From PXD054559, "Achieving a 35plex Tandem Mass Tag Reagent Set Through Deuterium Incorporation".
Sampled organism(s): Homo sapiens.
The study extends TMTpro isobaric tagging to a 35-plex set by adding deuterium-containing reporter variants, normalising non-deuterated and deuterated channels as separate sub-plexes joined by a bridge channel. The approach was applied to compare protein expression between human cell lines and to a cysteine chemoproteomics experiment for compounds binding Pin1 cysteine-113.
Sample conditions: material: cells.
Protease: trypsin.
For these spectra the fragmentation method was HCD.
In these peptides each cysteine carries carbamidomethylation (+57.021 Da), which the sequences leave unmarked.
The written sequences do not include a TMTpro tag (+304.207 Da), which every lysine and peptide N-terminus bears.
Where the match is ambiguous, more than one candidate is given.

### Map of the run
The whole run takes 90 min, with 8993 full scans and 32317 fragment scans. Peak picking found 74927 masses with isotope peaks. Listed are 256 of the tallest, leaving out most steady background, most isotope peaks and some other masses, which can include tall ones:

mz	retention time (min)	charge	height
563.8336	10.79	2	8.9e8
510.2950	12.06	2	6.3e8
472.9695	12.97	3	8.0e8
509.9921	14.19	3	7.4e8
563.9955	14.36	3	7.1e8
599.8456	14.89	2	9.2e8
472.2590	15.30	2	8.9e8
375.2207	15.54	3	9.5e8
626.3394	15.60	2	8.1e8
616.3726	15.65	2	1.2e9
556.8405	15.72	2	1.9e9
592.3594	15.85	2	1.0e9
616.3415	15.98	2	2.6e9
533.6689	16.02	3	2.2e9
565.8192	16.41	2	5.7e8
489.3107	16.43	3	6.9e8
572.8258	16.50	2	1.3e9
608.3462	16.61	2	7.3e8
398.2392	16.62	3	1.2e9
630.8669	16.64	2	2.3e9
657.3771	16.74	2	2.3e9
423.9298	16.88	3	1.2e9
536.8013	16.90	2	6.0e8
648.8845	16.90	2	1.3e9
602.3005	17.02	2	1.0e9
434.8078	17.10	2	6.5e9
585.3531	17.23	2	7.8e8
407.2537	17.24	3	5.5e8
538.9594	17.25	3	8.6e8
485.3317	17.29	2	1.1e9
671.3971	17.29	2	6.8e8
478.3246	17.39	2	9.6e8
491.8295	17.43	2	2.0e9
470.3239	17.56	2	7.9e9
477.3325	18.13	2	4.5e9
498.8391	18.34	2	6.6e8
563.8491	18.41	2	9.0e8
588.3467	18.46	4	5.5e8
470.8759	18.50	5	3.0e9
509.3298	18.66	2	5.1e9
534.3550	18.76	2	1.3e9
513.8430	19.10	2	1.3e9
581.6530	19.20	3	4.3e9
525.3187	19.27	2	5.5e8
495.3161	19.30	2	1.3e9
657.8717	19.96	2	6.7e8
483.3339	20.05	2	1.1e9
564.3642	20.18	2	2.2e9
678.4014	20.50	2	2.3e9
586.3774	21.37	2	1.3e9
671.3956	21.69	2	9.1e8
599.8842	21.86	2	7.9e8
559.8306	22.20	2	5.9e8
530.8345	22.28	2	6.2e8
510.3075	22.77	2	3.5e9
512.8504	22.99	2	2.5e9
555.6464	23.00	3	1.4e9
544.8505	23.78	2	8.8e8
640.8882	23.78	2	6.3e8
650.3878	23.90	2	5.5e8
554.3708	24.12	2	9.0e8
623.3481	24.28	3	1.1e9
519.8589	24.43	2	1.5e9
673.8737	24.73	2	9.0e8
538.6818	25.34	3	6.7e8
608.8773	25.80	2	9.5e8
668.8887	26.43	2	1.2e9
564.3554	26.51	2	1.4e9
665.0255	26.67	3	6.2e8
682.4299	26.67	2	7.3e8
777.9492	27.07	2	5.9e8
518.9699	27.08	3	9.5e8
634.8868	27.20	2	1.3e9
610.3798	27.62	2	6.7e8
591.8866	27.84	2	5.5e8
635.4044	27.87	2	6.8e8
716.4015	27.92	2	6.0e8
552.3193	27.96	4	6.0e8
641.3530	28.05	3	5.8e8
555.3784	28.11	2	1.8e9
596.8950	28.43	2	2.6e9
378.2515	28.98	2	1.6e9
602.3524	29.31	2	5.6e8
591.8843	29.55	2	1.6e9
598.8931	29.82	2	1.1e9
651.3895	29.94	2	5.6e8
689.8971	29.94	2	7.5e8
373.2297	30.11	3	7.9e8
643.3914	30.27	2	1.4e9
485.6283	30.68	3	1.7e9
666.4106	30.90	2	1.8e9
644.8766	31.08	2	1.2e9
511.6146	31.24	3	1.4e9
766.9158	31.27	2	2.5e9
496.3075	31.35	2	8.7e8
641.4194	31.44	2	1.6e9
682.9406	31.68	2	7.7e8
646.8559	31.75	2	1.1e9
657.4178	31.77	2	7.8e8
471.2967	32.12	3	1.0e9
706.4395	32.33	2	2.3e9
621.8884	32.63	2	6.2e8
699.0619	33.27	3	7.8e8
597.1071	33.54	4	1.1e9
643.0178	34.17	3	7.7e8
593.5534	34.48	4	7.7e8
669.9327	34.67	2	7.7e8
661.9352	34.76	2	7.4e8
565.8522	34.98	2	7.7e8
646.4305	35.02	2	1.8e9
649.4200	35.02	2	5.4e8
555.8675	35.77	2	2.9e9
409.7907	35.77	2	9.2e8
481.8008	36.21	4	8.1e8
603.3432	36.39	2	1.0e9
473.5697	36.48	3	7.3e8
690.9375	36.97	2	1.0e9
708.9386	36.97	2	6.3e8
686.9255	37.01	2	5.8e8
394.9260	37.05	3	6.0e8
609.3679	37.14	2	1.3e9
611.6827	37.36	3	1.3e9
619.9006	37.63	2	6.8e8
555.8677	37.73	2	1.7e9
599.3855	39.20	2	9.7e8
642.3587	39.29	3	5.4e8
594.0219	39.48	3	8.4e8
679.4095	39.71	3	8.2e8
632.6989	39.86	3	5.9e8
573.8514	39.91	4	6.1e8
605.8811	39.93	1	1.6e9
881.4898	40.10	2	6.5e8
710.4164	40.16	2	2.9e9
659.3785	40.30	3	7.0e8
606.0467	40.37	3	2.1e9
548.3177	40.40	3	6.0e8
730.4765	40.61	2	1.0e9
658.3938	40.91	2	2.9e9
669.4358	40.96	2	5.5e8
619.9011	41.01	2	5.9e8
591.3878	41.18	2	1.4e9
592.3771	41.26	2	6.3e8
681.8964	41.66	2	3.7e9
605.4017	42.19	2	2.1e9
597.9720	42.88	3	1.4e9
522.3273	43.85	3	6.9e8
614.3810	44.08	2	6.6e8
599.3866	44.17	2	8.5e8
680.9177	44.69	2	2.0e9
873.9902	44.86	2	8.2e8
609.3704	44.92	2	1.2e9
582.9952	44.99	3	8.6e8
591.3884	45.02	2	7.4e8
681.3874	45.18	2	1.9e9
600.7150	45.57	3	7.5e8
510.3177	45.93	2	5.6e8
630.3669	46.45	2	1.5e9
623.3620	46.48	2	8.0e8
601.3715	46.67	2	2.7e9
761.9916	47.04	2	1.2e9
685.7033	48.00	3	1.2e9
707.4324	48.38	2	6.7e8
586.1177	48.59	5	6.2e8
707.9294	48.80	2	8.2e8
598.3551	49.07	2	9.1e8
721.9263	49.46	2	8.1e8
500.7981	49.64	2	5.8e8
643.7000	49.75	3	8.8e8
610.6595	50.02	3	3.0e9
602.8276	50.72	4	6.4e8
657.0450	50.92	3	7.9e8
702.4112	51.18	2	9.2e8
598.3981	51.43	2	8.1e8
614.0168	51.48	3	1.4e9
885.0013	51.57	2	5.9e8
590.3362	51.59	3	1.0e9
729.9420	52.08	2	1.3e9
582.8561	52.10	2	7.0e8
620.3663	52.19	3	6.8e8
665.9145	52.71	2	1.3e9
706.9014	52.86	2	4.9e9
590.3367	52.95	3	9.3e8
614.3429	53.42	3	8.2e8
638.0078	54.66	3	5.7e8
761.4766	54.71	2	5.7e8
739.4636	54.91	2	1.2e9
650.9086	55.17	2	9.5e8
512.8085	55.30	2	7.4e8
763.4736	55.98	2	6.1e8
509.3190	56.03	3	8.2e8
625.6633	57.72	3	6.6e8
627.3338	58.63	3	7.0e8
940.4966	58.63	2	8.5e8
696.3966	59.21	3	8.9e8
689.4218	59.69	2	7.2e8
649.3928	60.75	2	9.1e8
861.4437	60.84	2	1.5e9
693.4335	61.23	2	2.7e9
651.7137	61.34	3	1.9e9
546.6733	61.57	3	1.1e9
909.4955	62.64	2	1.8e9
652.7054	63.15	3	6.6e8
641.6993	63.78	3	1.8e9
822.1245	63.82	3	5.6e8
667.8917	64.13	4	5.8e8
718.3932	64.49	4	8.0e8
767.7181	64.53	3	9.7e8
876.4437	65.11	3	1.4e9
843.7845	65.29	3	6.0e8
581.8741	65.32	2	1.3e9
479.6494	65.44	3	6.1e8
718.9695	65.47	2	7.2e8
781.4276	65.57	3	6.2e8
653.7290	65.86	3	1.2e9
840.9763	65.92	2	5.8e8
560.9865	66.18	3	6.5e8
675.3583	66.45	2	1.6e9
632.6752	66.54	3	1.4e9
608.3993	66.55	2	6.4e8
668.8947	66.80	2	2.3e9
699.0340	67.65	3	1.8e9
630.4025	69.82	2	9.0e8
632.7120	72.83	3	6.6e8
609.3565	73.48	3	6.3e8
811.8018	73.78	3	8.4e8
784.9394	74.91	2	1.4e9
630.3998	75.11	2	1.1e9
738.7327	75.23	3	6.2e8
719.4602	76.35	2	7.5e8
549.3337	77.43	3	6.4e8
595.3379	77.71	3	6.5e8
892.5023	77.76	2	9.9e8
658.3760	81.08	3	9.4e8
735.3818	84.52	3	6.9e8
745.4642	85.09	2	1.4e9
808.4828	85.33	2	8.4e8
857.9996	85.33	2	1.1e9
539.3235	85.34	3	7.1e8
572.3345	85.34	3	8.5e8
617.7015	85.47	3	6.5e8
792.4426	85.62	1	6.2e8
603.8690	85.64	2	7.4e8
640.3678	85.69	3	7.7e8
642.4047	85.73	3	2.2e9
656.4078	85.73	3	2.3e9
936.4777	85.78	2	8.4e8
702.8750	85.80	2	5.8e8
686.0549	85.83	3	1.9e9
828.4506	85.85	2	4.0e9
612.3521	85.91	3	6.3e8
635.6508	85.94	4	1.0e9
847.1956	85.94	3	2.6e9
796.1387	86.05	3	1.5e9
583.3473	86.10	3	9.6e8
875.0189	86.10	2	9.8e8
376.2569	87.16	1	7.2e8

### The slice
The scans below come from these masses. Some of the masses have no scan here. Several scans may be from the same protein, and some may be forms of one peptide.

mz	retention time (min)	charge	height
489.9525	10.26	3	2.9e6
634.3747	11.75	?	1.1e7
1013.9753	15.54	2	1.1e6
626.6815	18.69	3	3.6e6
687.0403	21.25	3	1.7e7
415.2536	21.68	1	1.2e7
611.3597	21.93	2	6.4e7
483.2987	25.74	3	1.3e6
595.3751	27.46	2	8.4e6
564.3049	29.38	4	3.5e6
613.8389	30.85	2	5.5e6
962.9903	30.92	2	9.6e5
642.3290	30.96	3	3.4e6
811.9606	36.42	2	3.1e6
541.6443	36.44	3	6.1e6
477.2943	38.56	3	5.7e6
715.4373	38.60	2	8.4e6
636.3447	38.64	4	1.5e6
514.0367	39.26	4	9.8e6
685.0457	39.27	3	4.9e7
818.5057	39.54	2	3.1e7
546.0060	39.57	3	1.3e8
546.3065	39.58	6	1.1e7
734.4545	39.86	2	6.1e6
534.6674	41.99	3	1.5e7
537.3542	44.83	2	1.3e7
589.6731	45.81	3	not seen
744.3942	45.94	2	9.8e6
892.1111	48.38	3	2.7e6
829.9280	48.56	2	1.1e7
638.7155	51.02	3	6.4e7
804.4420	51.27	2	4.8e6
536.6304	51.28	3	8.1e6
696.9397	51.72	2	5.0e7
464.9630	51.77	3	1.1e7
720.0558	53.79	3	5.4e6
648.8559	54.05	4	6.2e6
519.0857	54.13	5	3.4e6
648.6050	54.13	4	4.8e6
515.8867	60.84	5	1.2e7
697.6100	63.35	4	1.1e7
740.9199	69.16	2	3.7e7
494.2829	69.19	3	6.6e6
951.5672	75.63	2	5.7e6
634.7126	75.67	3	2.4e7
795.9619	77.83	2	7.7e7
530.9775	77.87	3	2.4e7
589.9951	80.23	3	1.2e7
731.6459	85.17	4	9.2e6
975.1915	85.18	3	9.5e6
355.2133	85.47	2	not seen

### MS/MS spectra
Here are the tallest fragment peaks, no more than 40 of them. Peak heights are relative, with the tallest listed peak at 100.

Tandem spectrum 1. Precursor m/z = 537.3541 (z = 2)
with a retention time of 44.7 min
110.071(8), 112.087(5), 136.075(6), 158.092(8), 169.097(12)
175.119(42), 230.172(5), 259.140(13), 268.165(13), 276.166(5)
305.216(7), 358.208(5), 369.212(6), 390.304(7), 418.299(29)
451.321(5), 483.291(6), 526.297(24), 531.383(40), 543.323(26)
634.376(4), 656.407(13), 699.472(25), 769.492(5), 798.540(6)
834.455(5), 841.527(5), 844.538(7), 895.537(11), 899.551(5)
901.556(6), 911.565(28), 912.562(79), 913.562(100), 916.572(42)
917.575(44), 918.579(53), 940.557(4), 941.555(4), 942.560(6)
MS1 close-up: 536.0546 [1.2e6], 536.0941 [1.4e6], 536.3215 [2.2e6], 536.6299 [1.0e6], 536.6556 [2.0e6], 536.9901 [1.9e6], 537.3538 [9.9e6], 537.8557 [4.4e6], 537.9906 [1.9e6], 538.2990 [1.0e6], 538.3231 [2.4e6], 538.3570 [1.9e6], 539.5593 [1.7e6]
Annotation:
mz,ion
175.119,y1
276.166,y2
543.323,y5
656.407,y6
418.299,b1
531.383,b2
699.472,b4
798.540,b5
158.092,y1-NH3
259.140,y2-NH3
358.208,y3-NH3
526.297,y5-NH3
390.304,a1
268.165,internal PAV
369.212,internal PAVT
112.087,imm. R-NH3
305.216,whole tag
First choice: LIPAVTR, very strong, 99%
Protein: Erbin (ERBIN, Q96RT1)

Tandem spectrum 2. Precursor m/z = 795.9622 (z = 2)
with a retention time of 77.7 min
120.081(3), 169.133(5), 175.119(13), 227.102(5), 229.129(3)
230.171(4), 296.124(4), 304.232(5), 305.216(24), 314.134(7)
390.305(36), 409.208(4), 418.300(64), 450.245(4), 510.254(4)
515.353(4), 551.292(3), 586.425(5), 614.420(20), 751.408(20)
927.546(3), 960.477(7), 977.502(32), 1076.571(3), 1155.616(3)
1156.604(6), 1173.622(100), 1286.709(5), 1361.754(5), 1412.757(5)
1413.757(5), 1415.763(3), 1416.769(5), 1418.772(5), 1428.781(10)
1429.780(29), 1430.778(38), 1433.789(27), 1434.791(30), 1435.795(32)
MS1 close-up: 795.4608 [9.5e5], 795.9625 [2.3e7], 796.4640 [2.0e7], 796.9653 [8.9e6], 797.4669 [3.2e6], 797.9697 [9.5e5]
Annotation:
mz,ion
175.119,y1
450.245,y4
551.292,y5
751.408,y7
977.502,y9
1076.571,y10
1173.622,y11
418.300,b1
515.353,b2
614.420,b3
927.546,b6
229.129,y2-NH3
960.477,y9-NH3
1155.616,y11-H2O
1156.604,y11-NH3
390.305,a1
586.425,a3
227.102,internal PE
296.124,internal PES-H2O
314.134,internal PES
510.254,internal PVPES
120.081,imm. F
305.216,whole tag
First choice: LPVPESITGFAR, very strong, 99%
Protein: CDGSH iron-sulfur domain-containing protein 2 (CISD2, Q8N5K1)

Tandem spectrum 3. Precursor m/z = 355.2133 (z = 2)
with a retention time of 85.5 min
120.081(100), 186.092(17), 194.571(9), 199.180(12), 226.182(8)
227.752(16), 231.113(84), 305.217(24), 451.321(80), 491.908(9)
Annotation: nothing assigned
First choice: no confident match

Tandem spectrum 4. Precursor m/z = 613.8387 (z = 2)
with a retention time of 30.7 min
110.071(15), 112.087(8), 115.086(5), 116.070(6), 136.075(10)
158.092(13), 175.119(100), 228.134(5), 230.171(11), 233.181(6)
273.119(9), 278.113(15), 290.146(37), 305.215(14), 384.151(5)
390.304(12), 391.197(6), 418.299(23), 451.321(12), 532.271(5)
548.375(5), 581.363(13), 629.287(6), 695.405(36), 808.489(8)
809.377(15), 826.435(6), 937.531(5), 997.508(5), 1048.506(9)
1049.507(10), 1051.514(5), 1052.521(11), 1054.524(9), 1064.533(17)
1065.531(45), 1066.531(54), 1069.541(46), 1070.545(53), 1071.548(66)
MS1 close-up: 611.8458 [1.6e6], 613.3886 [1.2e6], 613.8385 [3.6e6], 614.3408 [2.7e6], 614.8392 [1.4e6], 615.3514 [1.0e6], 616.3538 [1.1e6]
Annotation:
mz,ion
175.119,y1
290.146,y2
532.271,y4
809.377,y6
418.299,b1
581.363,b2
695.405,b3
808.489,b4
937.531,b5
158.092,y1-NH3
273.119,y2-NH3
629.287,y5-NH3
390.304,a1
391.197,internal YNI
112.087,imm. R-NH3
136.075,imm. Y
305.215,whole tag
First choice: IYNIEDR, very strong, 99%
Protein: Lysine-specific demethylase 2A (KDM2A, Q9Y2K7)

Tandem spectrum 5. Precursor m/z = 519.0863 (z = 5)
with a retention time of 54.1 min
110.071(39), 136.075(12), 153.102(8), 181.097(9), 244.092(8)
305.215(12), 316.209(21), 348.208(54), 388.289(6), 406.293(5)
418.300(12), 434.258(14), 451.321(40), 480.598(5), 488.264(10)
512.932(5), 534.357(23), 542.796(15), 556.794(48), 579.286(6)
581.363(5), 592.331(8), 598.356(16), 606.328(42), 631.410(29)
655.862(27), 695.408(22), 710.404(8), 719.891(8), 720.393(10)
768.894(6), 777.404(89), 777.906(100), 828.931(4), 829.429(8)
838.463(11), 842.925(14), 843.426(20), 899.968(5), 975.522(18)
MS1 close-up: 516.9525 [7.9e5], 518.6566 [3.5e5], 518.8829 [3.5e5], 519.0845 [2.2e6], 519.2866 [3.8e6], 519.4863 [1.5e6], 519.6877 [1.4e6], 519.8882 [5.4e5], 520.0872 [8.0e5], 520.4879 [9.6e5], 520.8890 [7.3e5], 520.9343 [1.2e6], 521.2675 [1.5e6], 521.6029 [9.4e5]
Annotation:
mz,ion
451.321,y1
598.356,y2
695.408,y3
348.208,y3++
418.300,b1
581.363,b2
710.404,b3
838.463,b4
975.522,b5
488.264,b5++
556.794,b6++
606.328,b7++
655.862,b8++
719.891,b9++
777.404,b10++
842.925,b11++
534.357,y2-CH4SO
631.410,y3-CH4SO
316.209,y3-CH4SO++
768.894,b10-NH3++
244.092,internal QD
110.071,imm. H
136.075,imm. Y
305.215,whole tag
720.393,b9++ M+1
777.906,b10++ M+1
843.426,b11++ M+1
First choice: LYEQHHVVQDMLVPM[Oxidation]K, very strong, 99%
Protein: Delta(24)-sterol reductase (DHCR24, Q15392)

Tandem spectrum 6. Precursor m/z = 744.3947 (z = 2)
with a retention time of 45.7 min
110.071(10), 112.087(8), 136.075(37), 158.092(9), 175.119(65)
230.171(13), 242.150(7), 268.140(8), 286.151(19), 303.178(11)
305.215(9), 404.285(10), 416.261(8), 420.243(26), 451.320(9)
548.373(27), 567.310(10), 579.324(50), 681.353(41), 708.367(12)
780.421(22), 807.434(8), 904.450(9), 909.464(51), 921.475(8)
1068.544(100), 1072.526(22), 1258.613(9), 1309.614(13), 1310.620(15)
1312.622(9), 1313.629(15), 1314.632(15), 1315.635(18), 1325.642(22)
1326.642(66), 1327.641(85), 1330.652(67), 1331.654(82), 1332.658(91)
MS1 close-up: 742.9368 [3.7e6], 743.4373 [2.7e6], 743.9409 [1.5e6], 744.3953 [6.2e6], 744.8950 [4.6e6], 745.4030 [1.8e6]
Annotation:
mz,ion
175.119,y1
303.178,y2
416.261,y3
579.324,y4
708.367,y5
807.434,y6
921.475,y7
1068.544,y8
420.243,b1
567.310,b2
681.353,b3
780.421,b4
909.464,b5
1072.526,b6
158.092,y1-NH3
286.151,y2-NH3
904.450,y7-NH3
242.150,internal IQ
112.087,imm. R-NH3
136.075,imm. Y
305.215,whole tag
First choice: DFNVEYIQR, very strong, 99%
Protein: Lysine-specific demethylase 2A (KDM2A, Q9Y2K7)

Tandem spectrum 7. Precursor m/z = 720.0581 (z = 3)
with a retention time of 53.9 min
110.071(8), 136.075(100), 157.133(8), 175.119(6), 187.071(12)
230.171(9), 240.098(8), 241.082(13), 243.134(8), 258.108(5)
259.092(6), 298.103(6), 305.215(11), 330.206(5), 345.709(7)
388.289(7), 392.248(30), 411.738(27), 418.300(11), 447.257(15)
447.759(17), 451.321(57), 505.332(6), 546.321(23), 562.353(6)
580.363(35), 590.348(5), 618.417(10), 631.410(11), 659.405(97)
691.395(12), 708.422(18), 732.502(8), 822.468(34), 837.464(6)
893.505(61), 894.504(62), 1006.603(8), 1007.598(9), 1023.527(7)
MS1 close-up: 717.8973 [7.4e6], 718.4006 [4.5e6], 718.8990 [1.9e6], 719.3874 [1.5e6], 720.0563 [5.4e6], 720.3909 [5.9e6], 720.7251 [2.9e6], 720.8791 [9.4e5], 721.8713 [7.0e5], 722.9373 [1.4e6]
Annotation:
mz,ion
451.321,y1
580.363,y2
708.422,y3
837.464,y4
1023.527,y6
392.248,b1
546.321,b3
659.405,b4
822.468,b5
893.505,b6
562.353,y2-H2O
691.395,y3-NH3
345.709,y3-H2O++
631.410,a4
187.071,internal EG
240.098,internal EQ-H2O
241.082,internal EE-H2O
243.134,internal IE
258.108,internal EQ
259.092,internal EE
136.075,imm. Y
305.215,whole tag
894.504,b6 M+1
First choice: SPGLYAIEEGEQEK, very strong, 99%
Protein: Nuclear exosome regulator NRDE2 (NRDE2, Q9H7Z3)

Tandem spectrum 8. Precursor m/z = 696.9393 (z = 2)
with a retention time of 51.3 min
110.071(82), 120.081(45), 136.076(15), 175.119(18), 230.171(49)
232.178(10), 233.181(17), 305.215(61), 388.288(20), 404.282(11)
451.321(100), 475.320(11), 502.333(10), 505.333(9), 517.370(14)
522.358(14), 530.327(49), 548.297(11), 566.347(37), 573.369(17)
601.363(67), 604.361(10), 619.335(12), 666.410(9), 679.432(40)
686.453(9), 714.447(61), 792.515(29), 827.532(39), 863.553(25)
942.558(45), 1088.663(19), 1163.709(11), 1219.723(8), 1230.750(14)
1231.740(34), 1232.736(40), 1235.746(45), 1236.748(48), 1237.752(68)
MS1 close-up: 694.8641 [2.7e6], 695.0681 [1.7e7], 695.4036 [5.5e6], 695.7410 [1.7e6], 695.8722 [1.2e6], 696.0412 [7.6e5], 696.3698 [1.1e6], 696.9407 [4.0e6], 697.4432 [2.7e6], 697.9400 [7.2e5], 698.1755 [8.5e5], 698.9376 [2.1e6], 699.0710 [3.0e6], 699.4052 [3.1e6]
Annotation:
mz,ion
451.321,y1
566.347,y2
679.432,y3
792.515,y4
863.553,y5
530.327,b2
601.363,b3
714.447,b4
827.532,b5
942.558,b6
502.333,a2
573.369,a3
686.453,a4
305.215,whole tag
First choice: PQALLDK, very strong, 98%
Protein: Fermitin family homolog 2 (FERMT2, Q96AC1)

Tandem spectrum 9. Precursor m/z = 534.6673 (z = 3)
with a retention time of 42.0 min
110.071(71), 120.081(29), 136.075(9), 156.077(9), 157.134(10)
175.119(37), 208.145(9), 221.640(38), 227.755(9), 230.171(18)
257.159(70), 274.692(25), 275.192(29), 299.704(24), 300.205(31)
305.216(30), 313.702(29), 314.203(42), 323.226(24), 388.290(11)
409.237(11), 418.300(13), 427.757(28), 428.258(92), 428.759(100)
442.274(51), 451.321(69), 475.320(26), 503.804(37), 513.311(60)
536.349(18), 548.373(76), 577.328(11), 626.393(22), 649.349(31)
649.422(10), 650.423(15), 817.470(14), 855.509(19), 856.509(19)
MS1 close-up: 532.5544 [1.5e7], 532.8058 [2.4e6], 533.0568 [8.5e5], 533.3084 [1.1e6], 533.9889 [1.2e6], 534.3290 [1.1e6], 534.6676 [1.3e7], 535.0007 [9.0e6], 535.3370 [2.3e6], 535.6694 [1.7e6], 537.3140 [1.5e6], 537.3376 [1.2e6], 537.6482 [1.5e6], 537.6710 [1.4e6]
Annotation:
mz,ion
451.321,y1
548.373,y2
274.692,y2++
649.422,y3
442.274,b1
221.640,b1++
513.311,b2
257.159,b2++
626.393,b3
313.702,b3++
427.757,b5++
110.071,imm. H
305.216,whole tag
First choice: HALLDVTPK, very strong, 99%
Protein: Tight junction protein 2 (TJP2, Q9UDY2)

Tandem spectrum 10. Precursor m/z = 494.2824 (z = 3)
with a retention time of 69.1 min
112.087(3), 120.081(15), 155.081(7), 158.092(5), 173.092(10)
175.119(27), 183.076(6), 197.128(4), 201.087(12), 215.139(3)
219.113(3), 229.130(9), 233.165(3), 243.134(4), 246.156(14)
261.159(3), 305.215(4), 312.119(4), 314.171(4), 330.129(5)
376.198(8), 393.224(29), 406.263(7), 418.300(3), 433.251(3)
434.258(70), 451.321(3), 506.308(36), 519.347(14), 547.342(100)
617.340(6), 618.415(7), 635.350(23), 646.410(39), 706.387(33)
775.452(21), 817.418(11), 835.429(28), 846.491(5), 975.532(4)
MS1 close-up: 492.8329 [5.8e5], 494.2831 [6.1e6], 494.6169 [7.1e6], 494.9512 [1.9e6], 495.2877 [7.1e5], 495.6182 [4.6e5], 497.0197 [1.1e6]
Annotation:
mz,ion
175.119,y1
246.156,y2
393.224,y3
506.308,y4
635.350,y5
706.387,y6
835.429,y7
434.258,b1
547.342,b2
646.410,b3
775.452,b4
846.491,b5
975.532,b6
158.092,y1-NH3
229.130,y2-NH3
376.198,y3-NH3
617.340,y5-H2O
817.418,y7-H2O
406.263,a1
519.347,a2
618.415,a3
173.092,internal EA-CO
183.076,internal EA-H2O
201.087,internal EA
215.139,internal EL-CO
219.113,internal FA
233.165,internal LF-CO
243.134,internal EL
261.159,internal LF
312.119,internal EAE-H2O
314.171,internal AEL
330.129,internal EAE
112.087,imm. R-NH3
120.081,imm. F
305.215,whole tag
First choice: ELVEAELFAR, very strong, 99%
Protein: E3 ubiquitin-protein ligase RNF14 (RNF14, Q9UBS8)

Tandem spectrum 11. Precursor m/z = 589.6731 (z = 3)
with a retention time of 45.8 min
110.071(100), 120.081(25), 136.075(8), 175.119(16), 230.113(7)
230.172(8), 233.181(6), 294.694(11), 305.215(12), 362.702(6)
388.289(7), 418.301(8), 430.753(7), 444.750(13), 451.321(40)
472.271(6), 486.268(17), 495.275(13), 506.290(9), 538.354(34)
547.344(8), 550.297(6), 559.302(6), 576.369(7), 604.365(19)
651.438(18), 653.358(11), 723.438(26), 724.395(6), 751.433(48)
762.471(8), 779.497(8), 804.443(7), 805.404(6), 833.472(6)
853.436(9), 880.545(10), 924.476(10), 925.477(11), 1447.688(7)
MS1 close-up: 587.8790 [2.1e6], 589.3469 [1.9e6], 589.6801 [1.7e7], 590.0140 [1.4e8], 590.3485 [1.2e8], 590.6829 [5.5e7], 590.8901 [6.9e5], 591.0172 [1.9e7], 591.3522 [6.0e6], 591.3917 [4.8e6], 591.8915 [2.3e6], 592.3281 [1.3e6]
Annotation:
mz,ion
451.321,y1
294.694,y2++
506.290,b2
653.358,b3
724.395,b4
853.436,b5
924.476,b6
110.071,imm. H
120.081,imm. F
305.215,whole tag
925.477,b6 M+1
First choice: SNFAEALAAHK, very strong, 99%
Protein: Protein disulfide-isomerase (P4HB, P07237)

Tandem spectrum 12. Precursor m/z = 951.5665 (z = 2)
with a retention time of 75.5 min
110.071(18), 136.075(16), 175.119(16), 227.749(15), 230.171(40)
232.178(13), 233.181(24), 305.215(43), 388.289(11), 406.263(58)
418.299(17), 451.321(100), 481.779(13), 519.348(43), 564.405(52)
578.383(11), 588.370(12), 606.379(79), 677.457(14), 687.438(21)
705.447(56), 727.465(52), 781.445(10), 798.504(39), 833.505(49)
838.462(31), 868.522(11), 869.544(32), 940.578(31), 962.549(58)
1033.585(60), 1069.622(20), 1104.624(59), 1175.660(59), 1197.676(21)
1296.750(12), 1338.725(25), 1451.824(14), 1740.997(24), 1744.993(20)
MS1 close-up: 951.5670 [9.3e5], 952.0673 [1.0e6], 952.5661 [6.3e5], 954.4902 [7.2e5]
Annotation:
mz,ion
451.321,y1
564.405,y2
727.465,y3
798.504,y4
869.544,y5
940.578,y6
1069.622,y7
1197.676,y8
1296.750,y9
406.263,b1
519.348,b2
606.379,b3
705.447,b4
833.505,b5
962.549,b6
1033.585,b7
1104.624,b8
1175.660,b9
1338.725,b10
588.370,b3-H2O
687.438,b4-H2O
578.383,a3
677.457,a4
136.075,imm. Y
305.215,whole tag
First choice: TLSVQEAAAYLK, very strong, 99%
Protein: Inner nuclear membrane protein Man1 (LEMD3, Q9Y2U8)

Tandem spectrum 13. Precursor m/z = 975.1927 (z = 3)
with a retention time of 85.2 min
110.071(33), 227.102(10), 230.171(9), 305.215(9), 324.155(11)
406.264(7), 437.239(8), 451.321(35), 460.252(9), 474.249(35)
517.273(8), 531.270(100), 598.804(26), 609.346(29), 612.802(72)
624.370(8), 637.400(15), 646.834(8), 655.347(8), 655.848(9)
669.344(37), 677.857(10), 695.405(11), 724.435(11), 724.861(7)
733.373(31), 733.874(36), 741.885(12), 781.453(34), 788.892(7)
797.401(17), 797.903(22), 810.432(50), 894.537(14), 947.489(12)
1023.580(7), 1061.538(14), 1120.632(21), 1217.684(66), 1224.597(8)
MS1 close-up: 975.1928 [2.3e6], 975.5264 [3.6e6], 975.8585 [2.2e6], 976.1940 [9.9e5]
Annotation:
mz,ion
451.321,y1
637.400,y2
724.435,y3
781.453,y4
894.537,y5
1023.580,y6
1120.632,y7
1217.684,y8
609.346,y8++
406.264,b1
624.370,b3
695.405,b4
810.432,b5
947.489,b6
474.249,b6++
1061.538,b7
531.270,b7++
1224.597,b8
612.802,b8++
669.344,b9++
733.373,b10++
797.401,b11++
724.861,b10-NH3++
788.892,b11-NH3++
227.102,internal PE
324.155,internal PPE
437.239,internal LPPE
110.071,imm. H
305.215,whole tag
733.874,b10++ M+1
797.903,b11++ M+1
First choice: TFAADHNYLQQLPPEIGSWK, very strong, 99%
Protein: Erbin (ERBIN, Q96RT1)

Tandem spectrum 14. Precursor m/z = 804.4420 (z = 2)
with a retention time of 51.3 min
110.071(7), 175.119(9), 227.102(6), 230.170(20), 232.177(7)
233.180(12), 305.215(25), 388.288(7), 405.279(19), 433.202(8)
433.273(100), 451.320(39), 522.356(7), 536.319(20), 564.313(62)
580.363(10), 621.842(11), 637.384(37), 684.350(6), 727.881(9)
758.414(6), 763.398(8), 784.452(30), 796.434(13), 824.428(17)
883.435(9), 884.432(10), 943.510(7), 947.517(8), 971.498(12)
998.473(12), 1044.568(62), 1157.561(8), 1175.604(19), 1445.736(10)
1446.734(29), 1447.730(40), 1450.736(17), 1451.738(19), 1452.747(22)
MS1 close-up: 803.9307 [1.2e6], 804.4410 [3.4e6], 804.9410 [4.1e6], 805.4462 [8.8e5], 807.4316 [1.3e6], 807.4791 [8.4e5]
Annotation:
mz,ion
451.320,y1
580.363,y2
637.384,y3
784.452,y4
947.517,y5
1044.568,y6
1175.604,y7
433.273,b1
564.313,b2
824.428,b4
971.498,b5
1157.561,b7
405.279,a1
536.319,a2
796.434,a4
305.215,whole tag
First choice: QMPYFGEK, very strong, 99%
Protein: Unconventional myosin-Ie (MYO1E, Q12965)

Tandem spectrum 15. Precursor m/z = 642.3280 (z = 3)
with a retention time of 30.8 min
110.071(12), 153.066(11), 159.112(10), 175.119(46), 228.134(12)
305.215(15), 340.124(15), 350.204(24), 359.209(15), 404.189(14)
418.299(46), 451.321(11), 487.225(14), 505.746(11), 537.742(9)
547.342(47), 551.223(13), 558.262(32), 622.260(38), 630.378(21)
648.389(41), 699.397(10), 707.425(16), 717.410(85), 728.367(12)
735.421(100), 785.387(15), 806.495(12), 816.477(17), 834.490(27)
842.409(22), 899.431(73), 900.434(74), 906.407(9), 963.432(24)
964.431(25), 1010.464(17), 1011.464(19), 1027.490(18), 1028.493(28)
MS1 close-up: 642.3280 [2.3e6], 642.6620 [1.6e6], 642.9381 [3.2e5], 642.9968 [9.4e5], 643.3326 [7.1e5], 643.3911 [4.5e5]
Annotation:
mz,ion
175.119,y1
404.189,y3
551.223,y4
622.260,y5
906.407,y9
963.432,y10
418.299,b1
547.342,b2
648.389,b3
735.421,b4
834.490,b5
487.225,y4-CH4SO
558.262,y5-CH4SO
728.367,y7-CH4SO
785.387,y8-CH4SO
842.409,y9-CH4SO
899.431,y10-CH4SO
1027.490,y11-CH4SO
630.378,b3-H2O
717.410,b4-H2O
816.477,b5-H2O
707.425,a4
806.495,a5
228.134,internal VQ
305.215,whole tag
900.434,y10-CH4SO M+1
964.431,y10 M+1
First choice: LETSVQGGGGLAM[Oxidation]NDR, very strong, 99%
Protein: Inner nuclear membrane protein Man1 (LEMD3, Q9Y2U8)

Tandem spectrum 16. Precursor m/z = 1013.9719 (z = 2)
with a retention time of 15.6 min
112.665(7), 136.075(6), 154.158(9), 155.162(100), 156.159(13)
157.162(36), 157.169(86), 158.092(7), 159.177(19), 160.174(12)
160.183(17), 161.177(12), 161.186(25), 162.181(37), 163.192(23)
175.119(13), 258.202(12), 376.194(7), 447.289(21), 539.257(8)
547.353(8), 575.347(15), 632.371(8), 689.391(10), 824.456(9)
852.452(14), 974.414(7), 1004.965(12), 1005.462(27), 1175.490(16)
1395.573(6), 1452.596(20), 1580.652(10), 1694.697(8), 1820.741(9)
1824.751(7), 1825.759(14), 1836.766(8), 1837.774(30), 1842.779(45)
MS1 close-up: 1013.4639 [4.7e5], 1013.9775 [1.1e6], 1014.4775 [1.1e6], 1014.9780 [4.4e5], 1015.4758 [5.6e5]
Annotation: nothing assigned
First choice: no confident match

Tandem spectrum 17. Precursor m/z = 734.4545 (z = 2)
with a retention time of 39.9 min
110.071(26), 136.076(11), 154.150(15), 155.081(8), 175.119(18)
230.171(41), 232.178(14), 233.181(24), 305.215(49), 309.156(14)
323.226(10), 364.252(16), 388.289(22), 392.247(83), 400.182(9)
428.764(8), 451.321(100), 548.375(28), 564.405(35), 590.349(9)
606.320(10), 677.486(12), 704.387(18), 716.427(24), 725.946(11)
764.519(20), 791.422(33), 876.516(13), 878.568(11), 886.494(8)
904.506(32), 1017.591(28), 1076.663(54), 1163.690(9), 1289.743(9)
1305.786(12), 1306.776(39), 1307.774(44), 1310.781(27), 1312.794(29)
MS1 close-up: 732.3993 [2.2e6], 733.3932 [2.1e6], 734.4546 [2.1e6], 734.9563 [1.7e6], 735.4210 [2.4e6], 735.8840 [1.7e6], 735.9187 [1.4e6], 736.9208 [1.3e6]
Annotation:
mz,ion
451.321,y1
564.405,y2
677.486,y3
764.519,y4
878.568,y5
1076.663,y7
392.247,b1
590.349,b3
704.387,b4
791.422,b5
904.506,b6
1017.591,b7
886.494,b6-H2O
364.252,a1
876.516,a6
725.946,precursor-NH3++
400.182,internal PTNS
305.215,whole tag
First choice: SPTNSLLK, very strong, 99%
Protein: Protein Tob2 (TOB2, Q14106)

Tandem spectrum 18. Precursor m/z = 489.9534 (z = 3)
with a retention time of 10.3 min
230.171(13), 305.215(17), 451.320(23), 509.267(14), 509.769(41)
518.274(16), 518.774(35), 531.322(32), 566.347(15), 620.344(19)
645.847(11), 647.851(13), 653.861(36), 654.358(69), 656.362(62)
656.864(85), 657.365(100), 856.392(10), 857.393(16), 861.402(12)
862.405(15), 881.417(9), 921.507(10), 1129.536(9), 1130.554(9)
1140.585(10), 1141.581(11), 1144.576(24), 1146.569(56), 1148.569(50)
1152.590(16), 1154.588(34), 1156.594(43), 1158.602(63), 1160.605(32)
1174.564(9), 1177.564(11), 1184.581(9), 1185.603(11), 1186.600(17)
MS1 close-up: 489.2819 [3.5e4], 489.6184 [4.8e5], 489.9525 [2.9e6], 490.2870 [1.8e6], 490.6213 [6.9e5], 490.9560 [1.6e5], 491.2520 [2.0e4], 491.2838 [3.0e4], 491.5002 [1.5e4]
Annotation:
mz,ion
451.320,y1
566.347,y2
509.267,b6++
531.322,b2-NH3
305.215,whole tag
First choice: SRPEQDK, very weak, 30%
Protein: Dynactin subunit 2 (DCTN2, Q13561), if the peptide is right

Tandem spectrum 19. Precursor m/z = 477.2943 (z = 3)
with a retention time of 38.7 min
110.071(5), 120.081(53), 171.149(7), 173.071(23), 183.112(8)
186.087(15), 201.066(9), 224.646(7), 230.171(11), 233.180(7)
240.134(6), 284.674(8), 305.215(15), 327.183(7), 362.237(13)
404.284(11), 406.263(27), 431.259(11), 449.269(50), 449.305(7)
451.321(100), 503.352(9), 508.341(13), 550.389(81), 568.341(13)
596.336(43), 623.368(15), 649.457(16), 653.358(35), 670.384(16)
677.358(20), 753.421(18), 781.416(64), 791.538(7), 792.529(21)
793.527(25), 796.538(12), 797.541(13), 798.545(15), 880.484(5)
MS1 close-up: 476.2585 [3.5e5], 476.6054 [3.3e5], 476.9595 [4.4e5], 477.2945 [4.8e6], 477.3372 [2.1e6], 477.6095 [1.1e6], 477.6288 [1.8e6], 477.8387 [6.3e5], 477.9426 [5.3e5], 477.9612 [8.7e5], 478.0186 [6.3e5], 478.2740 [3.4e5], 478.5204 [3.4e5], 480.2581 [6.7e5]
Annotation:
mz,ion
451.321,y1
550.389,y2
649.457,y3
362.237,b1
449.269,b2
596.336,b3
653.358,b4
781.416,b5
880.484,b6
431.259,b2-H2O
568.341,a3
753.421,a5
186.087,internal GQ
120.081,imm. F
305.215,whole tag
First choice: GSFGQVVK, very strong, 99%
Protein: Dual specificity tyrosine-phosphorylation-regulated kinase 2 (DYRK2, Q92630) (or a close relative)

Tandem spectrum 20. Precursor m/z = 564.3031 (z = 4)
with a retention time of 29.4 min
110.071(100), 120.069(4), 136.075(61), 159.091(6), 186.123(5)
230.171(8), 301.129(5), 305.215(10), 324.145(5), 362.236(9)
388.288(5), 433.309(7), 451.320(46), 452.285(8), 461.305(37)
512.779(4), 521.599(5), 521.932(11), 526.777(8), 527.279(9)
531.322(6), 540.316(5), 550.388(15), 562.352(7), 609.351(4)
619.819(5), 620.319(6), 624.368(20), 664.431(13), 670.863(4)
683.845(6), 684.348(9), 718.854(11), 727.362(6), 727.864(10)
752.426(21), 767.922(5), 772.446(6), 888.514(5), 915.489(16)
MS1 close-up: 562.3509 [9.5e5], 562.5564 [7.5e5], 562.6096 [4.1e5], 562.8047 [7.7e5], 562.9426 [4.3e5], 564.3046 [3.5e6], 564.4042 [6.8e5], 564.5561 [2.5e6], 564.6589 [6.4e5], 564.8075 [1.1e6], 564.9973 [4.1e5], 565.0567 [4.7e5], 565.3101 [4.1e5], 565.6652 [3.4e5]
Annotation:
mz,ion
451.320,y1
550.388,y2
664.431,y3
888.514,y5
362.236,b1
461.305,b2
624.368,b3
752.426,b4
915.489,b5
526.777,b6++
619.819,b7++
683.845,b8++
727.362,b9++
718.854,b9-NH3++
433.309,a2
301.129,internal YH
324.145,internal HW
110.071,imm. H
136.075,imm. Y
159.091,imm. W
305.215,whole tag
527.279,b6++ M+1
620.319,b7++ M+1
684.348,b8++ M+1
727.864,b9++ M+1
First choice: GVYQYHWQSHNVK, strong, 90%
Protein: Unconventional myosin-Ie (MYO1E, Q12965)

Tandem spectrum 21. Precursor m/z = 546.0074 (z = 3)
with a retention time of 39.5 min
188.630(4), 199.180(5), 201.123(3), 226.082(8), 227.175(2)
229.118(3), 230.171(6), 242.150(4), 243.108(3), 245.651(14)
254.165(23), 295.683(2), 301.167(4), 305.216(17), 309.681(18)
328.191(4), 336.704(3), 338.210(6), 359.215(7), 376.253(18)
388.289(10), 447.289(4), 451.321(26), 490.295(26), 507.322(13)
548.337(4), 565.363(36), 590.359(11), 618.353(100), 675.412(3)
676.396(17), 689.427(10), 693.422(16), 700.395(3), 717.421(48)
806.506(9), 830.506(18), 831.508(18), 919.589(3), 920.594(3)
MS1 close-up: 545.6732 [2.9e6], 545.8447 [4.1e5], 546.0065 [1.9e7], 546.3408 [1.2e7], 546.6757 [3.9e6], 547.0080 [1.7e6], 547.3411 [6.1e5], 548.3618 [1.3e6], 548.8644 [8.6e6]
Annotation:
mz,ion
451.321,y1
565.363,y2
693.422,y3
806.506,y4
919.589,y5
376.253,b1
490.295,b2
618.353,b3
717.421,b4
830.506,b5
548.337,y2-NH3
675.412,y3-H2O
676.396,y3-NH3
700.395,b4-NH3
590.359,a3
689.427,a4
199.180,internal LL-CO
227.175,internal LL
242.150,internal LQ
243.108,internal NQ
305.216,whole tag
831.508,b5 M+1
920.594,y5 M+1
First choice: ANQVLLQNK, very strong, 99%
Protein: BRCA1-associated protein (BRAP, Q7Z569)

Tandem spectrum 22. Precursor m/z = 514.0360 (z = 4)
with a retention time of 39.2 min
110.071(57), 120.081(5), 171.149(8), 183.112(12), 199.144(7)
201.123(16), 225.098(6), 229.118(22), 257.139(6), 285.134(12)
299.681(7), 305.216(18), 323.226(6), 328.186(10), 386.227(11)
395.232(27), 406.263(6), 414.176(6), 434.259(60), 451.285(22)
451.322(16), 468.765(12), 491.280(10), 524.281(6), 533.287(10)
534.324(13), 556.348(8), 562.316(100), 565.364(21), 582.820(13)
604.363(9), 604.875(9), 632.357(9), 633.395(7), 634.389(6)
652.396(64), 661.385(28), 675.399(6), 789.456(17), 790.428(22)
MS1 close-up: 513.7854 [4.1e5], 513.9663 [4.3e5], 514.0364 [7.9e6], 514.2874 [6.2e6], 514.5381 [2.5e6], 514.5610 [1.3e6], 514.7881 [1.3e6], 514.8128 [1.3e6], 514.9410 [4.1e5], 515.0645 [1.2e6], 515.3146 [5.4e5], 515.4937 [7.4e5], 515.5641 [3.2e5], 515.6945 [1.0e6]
Annotation:
mz,ion
451.322,y1
565.364,y2
652.396,y3
789.456,y4
395.232,y4++
468.765,y5++
533.287,y6++
582.820,y7++
632.357,y8++
434.259,b1
562.316,b2
661.385,b3
790.428,b4
634.389,y3-H2O
386.227,y4-H2O++
524.281,y6-H2O++
406.263,a1
534.324,a2
633.395,a3
171.149,internal VV-CO
199.144,internal VV
201.123,internal VE-CO
225.098,internal HS
229.118,internal VE
257.139,internal FH-CO
285.134,internal FH
328.186,internal VEV
414.176,internal EFH
110.071,imm. H
120.081,imm. F
305.216,whole tag
First choice: EQVEVVEFHSNK, very strong, 99%
Protein: 40S small subunit processome assembly factor 1 (FSAF1, Q8NDD1)

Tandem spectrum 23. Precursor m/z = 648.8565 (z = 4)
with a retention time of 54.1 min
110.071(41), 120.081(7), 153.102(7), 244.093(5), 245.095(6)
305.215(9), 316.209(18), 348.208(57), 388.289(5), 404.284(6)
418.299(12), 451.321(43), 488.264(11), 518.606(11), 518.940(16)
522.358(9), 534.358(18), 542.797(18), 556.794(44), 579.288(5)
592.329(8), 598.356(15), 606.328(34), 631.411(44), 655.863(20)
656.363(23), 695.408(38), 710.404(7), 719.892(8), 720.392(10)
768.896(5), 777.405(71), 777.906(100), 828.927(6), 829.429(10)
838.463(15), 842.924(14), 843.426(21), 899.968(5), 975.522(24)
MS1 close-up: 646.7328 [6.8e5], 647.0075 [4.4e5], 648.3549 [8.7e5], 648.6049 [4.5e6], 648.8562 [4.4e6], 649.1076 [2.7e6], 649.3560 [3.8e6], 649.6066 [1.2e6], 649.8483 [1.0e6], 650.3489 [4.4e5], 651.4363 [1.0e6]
Annotation:
mz,ion
451.321,y1
598.356,y2
695.408,y3
348.208,y3++
418.299,b1
710.404,b3
838.463,b4
975.522,b5
488.264,b5++
556.794,b6++
606.328,b7++
655.863,b8++
719.892,b9++
777.405,b10++
518.606,b10+++
842.924,b11++
534.358,y2-CH4SO
631.411,y3-CH4SO
316.209,y3-CH4SO++
768.896,b10-NH3++
244.093,internal QD
245.095,internal PM[Oxidation]
110.071,imm. H
305.215,whole tag
518.940,b10+++ M+1
656.363,b8++ M+1
720.392,b9++ M+1
777.906,b10++ M+1
843.426,b11++ M+1
First choice: LYEQHHVVQDMLVPM[Oxidation]K isolated at M+1, very strong, 99%
Protein: Delta(24)-sterol reductase (DHCR24, Q15392)

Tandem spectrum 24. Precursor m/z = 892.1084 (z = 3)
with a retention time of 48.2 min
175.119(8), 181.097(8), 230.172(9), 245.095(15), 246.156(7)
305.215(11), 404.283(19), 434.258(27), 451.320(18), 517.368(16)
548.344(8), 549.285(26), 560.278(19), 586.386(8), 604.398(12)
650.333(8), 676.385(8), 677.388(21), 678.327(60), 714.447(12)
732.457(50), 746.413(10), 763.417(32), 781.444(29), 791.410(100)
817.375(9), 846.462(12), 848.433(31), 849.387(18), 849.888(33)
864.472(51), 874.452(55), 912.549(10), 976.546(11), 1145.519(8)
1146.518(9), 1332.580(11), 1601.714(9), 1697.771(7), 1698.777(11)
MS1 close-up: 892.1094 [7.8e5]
Annotation: nothing assigned
First choice: unknown

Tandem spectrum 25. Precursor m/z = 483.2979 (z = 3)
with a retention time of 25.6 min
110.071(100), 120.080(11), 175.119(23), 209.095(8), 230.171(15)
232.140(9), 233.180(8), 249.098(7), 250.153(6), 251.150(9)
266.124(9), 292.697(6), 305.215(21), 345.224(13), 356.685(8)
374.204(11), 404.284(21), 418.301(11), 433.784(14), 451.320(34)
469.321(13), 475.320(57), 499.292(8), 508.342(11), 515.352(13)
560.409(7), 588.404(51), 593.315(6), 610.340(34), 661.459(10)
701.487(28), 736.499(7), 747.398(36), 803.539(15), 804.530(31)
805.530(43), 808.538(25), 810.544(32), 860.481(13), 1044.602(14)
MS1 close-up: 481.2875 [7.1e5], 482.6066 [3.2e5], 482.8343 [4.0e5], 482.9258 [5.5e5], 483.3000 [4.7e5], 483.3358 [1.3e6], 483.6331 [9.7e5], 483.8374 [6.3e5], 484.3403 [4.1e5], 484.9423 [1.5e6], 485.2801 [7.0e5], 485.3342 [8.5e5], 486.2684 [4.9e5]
Annotation:
mz,ion
175.119,y1
232.140,y2
345.224,y3
610.340,y5
747.398,y6
374.204,y6++
860.481,y7
1044.602,y9
404.284,b1
475.320,b2
588.404,b3
701.487,b4
593.315,y5-NH3
560.409,a3
251.150,internal IH
266.124,internal HQ
110.071,imm. H
305.215,whole tag
First choice: VAIIHQHLGR, very strong, 99%
Protein: BRCA1-associated protein (BRAP, Q7Z569)

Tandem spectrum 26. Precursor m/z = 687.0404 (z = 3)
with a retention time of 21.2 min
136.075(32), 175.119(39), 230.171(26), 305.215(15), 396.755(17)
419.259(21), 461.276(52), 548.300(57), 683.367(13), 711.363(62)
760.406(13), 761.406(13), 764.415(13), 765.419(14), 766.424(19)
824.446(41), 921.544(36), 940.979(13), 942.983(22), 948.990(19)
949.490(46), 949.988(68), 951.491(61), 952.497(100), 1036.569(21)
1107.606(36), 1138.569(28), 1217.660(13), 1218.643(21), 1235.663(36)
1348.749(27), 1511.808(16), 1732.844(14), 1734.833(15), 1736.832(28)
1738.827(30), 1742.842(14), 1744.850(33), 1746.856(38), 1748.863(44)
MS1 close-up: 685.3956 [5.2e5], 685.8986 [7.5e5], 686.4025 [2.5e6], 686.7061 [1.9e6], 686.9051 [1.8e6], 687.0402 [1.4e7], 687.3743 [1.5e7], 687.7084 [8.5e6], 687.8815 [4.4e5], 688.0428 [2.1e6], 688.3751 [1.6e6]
Annotation:
mz,ion
175.119,y1
396.755,y4++
921.544,y5
461.276,y5++
1036.569,y6
1107.606,y7
1235.663,y8
1348.749,y9
1511.808,y10
419.259,b1
548.300,b2
711.363,b3
824.446,b4
952.497,b5
1138.569,b7
1217.660,y8-H2O
1218.643,y8-NH3
683.367,a3
136.075,imm. Y
305.215,whole tag
First choice: NEYLQADEANKR, very strong, 99%
Protein: E3 ubiquitin-protein ligase RNF14 (RNF14, Q9UBS8)

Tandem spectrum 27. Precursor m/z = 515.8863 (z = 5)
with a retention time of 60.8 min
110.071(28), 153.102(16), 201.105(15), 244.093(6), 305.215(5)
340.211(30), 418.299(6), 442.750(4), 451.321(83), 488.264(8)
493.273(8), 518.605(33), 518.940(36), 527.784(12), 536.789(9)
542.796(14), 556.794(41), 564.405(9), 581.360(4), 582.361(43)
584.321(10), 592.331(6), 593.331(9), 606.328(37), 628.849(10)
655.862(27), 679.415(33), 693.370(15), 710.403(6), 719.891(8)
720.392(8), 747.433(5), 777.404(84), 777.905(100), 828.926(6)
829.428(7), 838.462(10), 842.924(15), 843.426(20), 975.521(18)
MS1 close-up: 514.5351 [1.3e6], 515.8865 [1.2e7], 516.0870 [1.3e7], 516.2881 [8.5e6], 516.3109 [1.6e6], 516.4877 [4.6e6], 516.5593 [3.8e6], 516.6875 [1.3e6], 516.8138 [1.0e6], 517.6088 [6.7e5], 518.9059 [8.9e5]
Relative to scan 5, this peptide measures about 16.00 Da lighter. Recurring here: scan 5's b5++, b6++, b7++, b8++, b9++, b10++, b11++ and y1. Moved by the same mass, divided by the ion's charge: scan 5's y2 to 582.361, y3 to 679.415, y3++ to 340.211.
Annotation:
mz,ion
451.321,y1
582.361,y2
679.415,y3
340.211,y3++
418.299,b1
581.360,b2
710.403,b3
838.462,b4
975.521,b5
488.264,b5++
556.794,b6++
606.328,b7++
655.862,b8++
719.891,b9++
777.404,b10++
518.605,b10+++
842.924,b11++
244.093,internal QD
110.071,imm. H
305.215,whole tag
518.940,b10+++ M+1
720.392,b9++ M+1
777.905,b10++ M+1
843.426,b11++ M+1
First choice: LYEQHHVVQDMLVPMK, very strong, 99%
Protein: Delta(24)-sterol reductase (DHCR24, Q15392)

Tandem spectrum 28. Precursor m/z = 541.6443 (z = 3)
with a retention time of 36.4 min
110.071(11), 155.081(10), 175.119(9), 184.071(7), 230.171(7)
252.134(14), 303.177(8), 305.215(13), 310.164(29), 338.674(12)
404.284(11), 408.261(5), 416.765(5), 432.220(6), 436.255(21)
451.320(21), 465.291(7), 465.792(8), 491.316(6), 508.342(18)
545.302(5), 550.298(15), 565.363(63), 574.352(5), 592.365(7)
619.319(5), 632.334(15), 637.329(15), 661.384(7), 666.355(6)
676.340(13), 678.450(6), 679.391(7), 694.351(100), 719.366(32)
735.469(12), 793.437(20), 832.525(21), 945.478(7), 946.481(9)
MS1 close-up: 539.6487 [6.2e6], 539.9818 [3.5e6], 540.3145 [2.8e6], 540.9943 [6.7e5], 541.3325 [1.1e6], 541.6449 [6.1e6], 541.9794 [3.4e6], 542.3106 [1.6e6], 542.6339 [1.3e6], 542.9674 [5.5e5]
Annotation:
mz,ion
451.320,y1
508.342,y2
565.363,y3
678.450,y4
735.469,y5
832.525,y6
416.765,y6++
465.291,y7++
436.255,b1
550.298,b2
637.329,b3
694.351,b4
945.478,b7
491.316,y2-NH3
619.319,b3-H2O
676.340,b4-H2O
408.261,a1
666.355,a4
155.081,internal GP
252.134,internal GPP
305.215,whole tag
465.792,y7++ M+1
First choice: MNSGPPGLGGK, very strong, 99%
Protein: Ribosome biogenesis regulatory protein homolog (RRS1, Q15050)

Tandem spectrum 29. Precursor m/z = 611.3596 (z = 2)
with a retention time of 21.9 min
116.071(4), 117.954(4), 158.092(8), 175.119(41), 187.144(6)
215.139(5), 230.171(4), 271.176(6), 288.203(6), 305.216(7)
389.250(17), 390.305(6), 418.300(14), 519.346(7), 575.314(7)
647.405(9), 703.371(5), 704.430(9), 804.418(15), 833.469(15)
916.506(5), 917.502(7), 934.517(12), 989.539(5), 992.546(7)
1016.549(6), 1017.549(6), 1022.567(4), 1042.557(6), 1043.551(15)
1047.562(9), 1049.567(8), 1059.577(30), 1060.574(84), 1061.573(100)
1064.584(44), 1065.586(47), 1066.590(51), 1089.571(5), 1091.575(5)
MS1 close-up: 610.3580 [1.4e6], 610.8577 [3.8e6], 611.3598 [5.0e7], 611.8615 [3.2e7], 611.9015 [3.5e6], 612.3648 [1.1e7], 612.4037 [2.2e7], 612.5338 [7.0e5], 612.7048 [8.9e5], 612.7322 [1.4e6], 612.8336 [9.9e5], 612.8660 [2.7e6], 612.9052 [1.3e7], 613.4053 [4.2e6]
Annotation:
mz,ion
175.119,y1
288.203,y2
389.250,y3
575.314,y5
703.371,y6
804.418,y7
418.300,b1
519.346,b2
647.405,b3
704.430,b4
833.469,b5
934.517,b6
158.092,y1-NH3
271.176,y2-NH3
916.506,b6-H2O
390.305,a1
305.216,whole tag
First choice: LTQGETLR, very strong, 99%
Protein: Delta(24)-sterol reductase (DHCR24, Q15392)

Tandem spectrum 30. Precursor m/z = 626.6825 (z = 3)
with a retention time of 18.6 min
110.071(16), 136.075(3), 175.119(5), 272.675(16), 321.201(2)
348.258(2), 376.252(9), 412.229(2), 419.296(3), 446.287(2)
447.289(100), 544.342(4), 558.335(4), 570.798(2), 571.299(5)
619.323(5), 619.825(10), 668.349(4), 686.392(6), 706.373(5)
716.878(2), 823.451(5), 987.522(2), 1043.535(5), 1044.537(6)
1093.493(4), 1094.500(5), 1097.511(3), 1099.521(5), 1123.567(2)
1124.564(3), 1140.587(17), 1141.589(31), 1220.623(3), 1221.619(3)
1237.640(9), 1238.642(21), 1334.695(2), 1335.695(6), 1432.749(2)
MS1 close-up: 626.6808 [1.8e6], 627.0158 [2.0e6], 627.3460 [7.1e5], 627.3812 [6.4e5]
Annotation:
mz,ion
175.119,y1
558.335,y5
686.392,y6
823.451,y7
412.229,y7++
1043.535,y9
1140.587,y10
570.798,y10++
1237.640,y11
619.323,y11++
1334.695,y12
376.252,b1
447.289,b2
544.342,b3
1123.567,y10-NH3
1220.623,y11-NH3
348.258,a1
419.296,a2
110.071,imm. H
136.075,imm. Y
1124.564,y10-NH3 M+1
1221.619,y11-NH3 M+1
First choice: AAPPPPGYHQNGVIR, very strong, 99%
Protein: Unconventional myosin-Ie (MYO1E, Q12965)

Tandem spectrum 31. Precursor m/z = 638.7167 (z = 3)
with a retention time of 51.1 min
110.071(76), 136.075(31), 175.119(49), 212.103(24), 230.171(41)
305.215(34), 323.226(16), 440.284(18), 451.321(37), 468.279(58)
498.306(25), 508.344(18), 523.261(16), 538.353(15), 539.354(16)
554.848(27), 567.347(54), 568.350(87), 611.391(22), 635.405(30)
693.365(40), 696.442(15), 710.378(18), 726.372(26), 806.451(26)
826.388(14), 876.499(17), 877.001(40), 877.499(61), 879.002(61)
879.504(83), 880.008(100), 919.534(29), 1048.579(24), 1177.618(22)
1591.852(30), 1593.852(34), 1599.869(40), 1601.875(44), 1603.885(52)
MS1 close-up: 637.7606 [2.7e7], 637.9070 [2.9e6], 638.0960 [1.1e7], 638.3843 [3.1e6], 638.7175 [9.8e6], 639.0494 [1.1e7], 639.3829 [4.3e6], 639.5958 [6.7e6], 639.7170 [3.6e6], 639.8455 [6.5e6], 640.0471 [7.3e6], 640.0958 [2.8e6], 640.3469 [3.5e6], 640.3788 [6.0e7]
Annotation:
mz,ion
175.119,y1
523.261,y4
693.365,y6
806.451,y7
919.534,y8
1048.579,y9
1177.618,y10
498.306,b3++
554.848,b4++
611.391,b5++
696.442,b7++
136.075,imm. Y
305.215,whole tag
First choice: KEELIGIAYNR, very strong, 99%
Protein: Fermitin family homolog 2 (FERMT2, Q96AC1)

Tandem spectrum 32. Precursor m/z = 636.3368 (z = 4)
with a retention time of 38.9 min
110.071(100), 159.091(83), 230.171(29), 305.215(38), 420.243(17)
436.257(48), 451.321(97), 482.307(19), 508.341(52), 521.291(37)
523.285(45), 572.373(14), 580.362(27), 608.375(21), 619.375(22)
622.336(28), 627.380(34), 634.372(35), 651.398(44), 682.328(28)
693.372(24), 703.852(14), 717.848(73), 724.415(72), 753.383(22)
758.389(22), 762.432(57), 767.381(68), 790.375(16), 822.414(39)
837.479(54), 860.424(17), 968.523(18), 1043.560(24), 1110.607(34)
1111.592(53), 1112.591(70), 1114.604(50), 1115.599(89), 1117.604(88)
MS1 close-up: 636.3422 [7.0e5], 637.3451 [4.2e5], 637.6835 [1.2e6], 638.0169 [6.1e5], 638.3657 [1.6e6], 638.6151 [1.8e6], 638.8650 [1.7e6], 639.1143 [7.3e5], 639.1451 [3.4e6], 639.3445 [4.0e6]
Annotation:
mz,ion
451.321,y1
508.341,y2
724.415,y4
758.389,y11++
822.414,y12++
420.243,b1
521.291,b2
634.372,b3
762.432,b4
682.328,b9++
717.848,b10++
767.381,b11++
860.424,b12++
619.375,y3-H2O
110.071,imm. H
159.091,imm. W
305.215,whole tag
First choice: DTIQHQQGEAVWVSEGK plus a sodium ion in place of a proton (+21.982 Da), site not determined, strong, 90%
Protein: Tight junction protein 2 (TJP2, Q9UDY2)

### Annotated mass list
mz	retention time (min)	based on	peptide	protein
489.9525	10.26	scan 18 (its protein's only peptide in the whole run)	SRPEQDK (only a guess)	DCTN2, if the peptide is right (rests on one peptide)
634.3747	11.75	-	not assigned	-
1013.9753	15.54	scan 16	not assigned	-
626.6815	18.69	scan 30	AAPPPPGYHQNGVIR	MYO1E
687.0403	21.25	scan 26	NEYLQADEANKR	RNF14
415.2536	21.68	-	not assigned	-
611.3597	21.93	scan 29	LTQGETLR	DHCR24
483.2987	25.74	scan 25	VAIIHQHLGR	BRAP
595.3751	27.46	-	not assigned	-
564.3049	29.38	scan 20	GVYQYHWQSHNVK	MYO1E
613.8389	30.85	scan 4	IYNIEDR	KDM2A
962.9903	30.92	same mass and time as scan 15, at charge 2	LETSVQGGGGLAM[Oxidation]NDR	LEMD3
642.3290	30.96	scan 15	LETSVQGGGGLAM[Oxidation]NDR	LEMD3
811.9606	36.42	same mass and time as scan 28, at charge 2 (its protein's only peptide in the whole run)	MNSGPPGLGGK	RRS1 (rests on one peptide)
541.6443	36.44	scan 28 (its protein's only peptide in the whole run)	MNSGPPGLGGK	RRS1 (rests on one peptide)
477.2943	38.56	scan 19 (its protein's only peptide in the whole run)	GSFGQVVK	DYRK2 (or a close relative) (rests on one peptide)
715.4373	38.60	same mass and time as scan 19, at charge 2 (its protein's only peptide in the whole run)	GSFGQVVK	DYRK2 (or a close relative) (rests on one peptide)
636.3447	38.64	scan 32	DTIQHQQGEAVWVSEGK with a sodium ion in place of a proton (+21.982 Da) (unlocalised)	TJP2
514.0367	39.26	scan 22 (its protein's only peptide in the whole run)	EQVEVVEFHSNK	FSAF1 (rests on one peptide)
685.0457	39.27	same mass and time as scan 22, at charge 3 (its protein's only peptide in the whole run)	EQVEVVEFHSNK	FSAF1 (rests on one peptide)
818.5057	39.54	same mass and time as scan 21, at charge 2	ANQVLLQNK	BRAP
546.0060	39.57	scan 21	ANQVLLQNK	BRAP
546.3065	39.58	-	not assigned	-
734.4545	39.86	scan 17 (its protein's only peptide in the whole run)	SPTNSLLK	TOB2 (rests on one peptide)
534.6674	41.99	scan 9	HALLDVTPK	TJP2
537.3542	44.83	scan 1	LIPAVTR	ERBIN
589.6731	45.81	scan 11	SNFAEALAAHK	P4HB
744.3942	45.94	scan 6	DFNVEYIQR	KDM2A
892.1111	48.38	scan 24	not assigned	-
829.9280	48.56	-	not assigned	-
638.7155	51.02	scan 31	KEELIGIAYNR	FERMT2
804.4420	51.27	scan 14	QMPYFGEK	MYO1E
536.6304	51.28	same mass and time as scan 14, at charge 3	QMPYFGEK	MYO1E
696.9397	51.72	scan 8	PQALLDK	FERMT2
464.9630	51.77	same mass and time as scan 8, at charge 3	PQALLDK	FERMT2
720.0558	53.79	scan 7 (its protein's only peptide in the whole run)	SPGLYAIEEGEQEK	NRDE2 (rests on one peptide)
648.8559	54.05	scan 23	LYEQHHVVQDMLVPM[Oxidation]K isolated at M+1	DHCR24
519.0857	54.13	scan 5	LYEQHHVVQDMLVPM[Oxidation]K	DHCR24
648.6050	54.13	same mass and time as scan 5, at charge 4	LYEQHHVVQDMLVPM[Oxidation]K	DHCR24
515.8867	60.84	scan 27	LYEQHHVVQDMLVPMK	DHCR24
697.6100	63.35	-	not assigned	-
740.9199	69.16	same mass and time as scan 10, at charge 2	ELVEAELFAR	RNF14
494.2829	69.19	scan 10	ELVEAELFAR	RNF14
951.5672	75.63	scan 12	TLSVQEAAAYLK	LEMD3
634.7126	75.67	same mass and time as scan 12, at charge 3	TLSVQEAAAYLK	LEMD3
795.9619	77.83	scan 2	LPVPESITGFAR	CISD2
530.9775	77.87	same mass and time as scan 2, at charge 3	LPVPESITGFAR	CISD2
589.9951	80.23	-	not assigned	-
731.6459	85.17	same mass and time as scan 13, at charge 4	TFAADHNYLQQLPPEIGSWK	ERBIN
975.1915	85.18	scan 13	TFAADHNYLQQLPPEIGSWK	ERBIN
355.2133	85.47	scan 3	not assigned	-

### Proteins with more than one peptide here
- Scans 1 and 13: 2 peptides of Erbin (ERBIN, Q96RT1). These scans cover residues 326-345 and 1065-1071 of its 1412 residues.
- Scans 4 and 6: 2 peptides of Lysine-specific demethylase 2A (KDM2A, Q9Y2K7). These scans cover residues 61-69 and 311-317 of its 1162 residues.
- Scans 5, 23, 27 and 29: 2 peptides of Delta(24)-sterol reductase (DHCR24, Q15392). These scans cover residues 368-375 and 377-392 of its 516 residues.
- Scans 8 and 31: 2 peptides of Fermitin family homolog 2 (FERMT2, Q96AC1). These scans cover residues 239-245 and 582-592 of its 680 residues.
- Scans 9 and 32: 2 peptides of Tight junction protein 2 (TJP2, Q9UDY2). These scans cover residues 788-796 and 873-889 of its 1190 residues.
- Scans 10 and 26: 2 peptides of E3 ubiquitin-protein ligase RNF14 (RNF14, Q9UBS8). These scans cover residues 281-290 and 362-373 of its 474 residues.
- Scans 12 and 15: 2 peptides of Inner nuclear membrane protein Man1 (LEMD3, Q9Y2U8). These scans cover residues 306-321 and 554-565 of its 911 residues.
- Scans 14, 20 and 30: 3 peptides of Unconventional myosin-Ie (MYO1E, Q12965). These scans cover residues 5-17, 64-71 and 954-968 of its 1108 residues.
- Scans 21 and 25: 2 peptides of BRCA1-associated protein (BRAP, Q7Z569). These scans cover residues 57-66 and 499-507 of its 592 residues.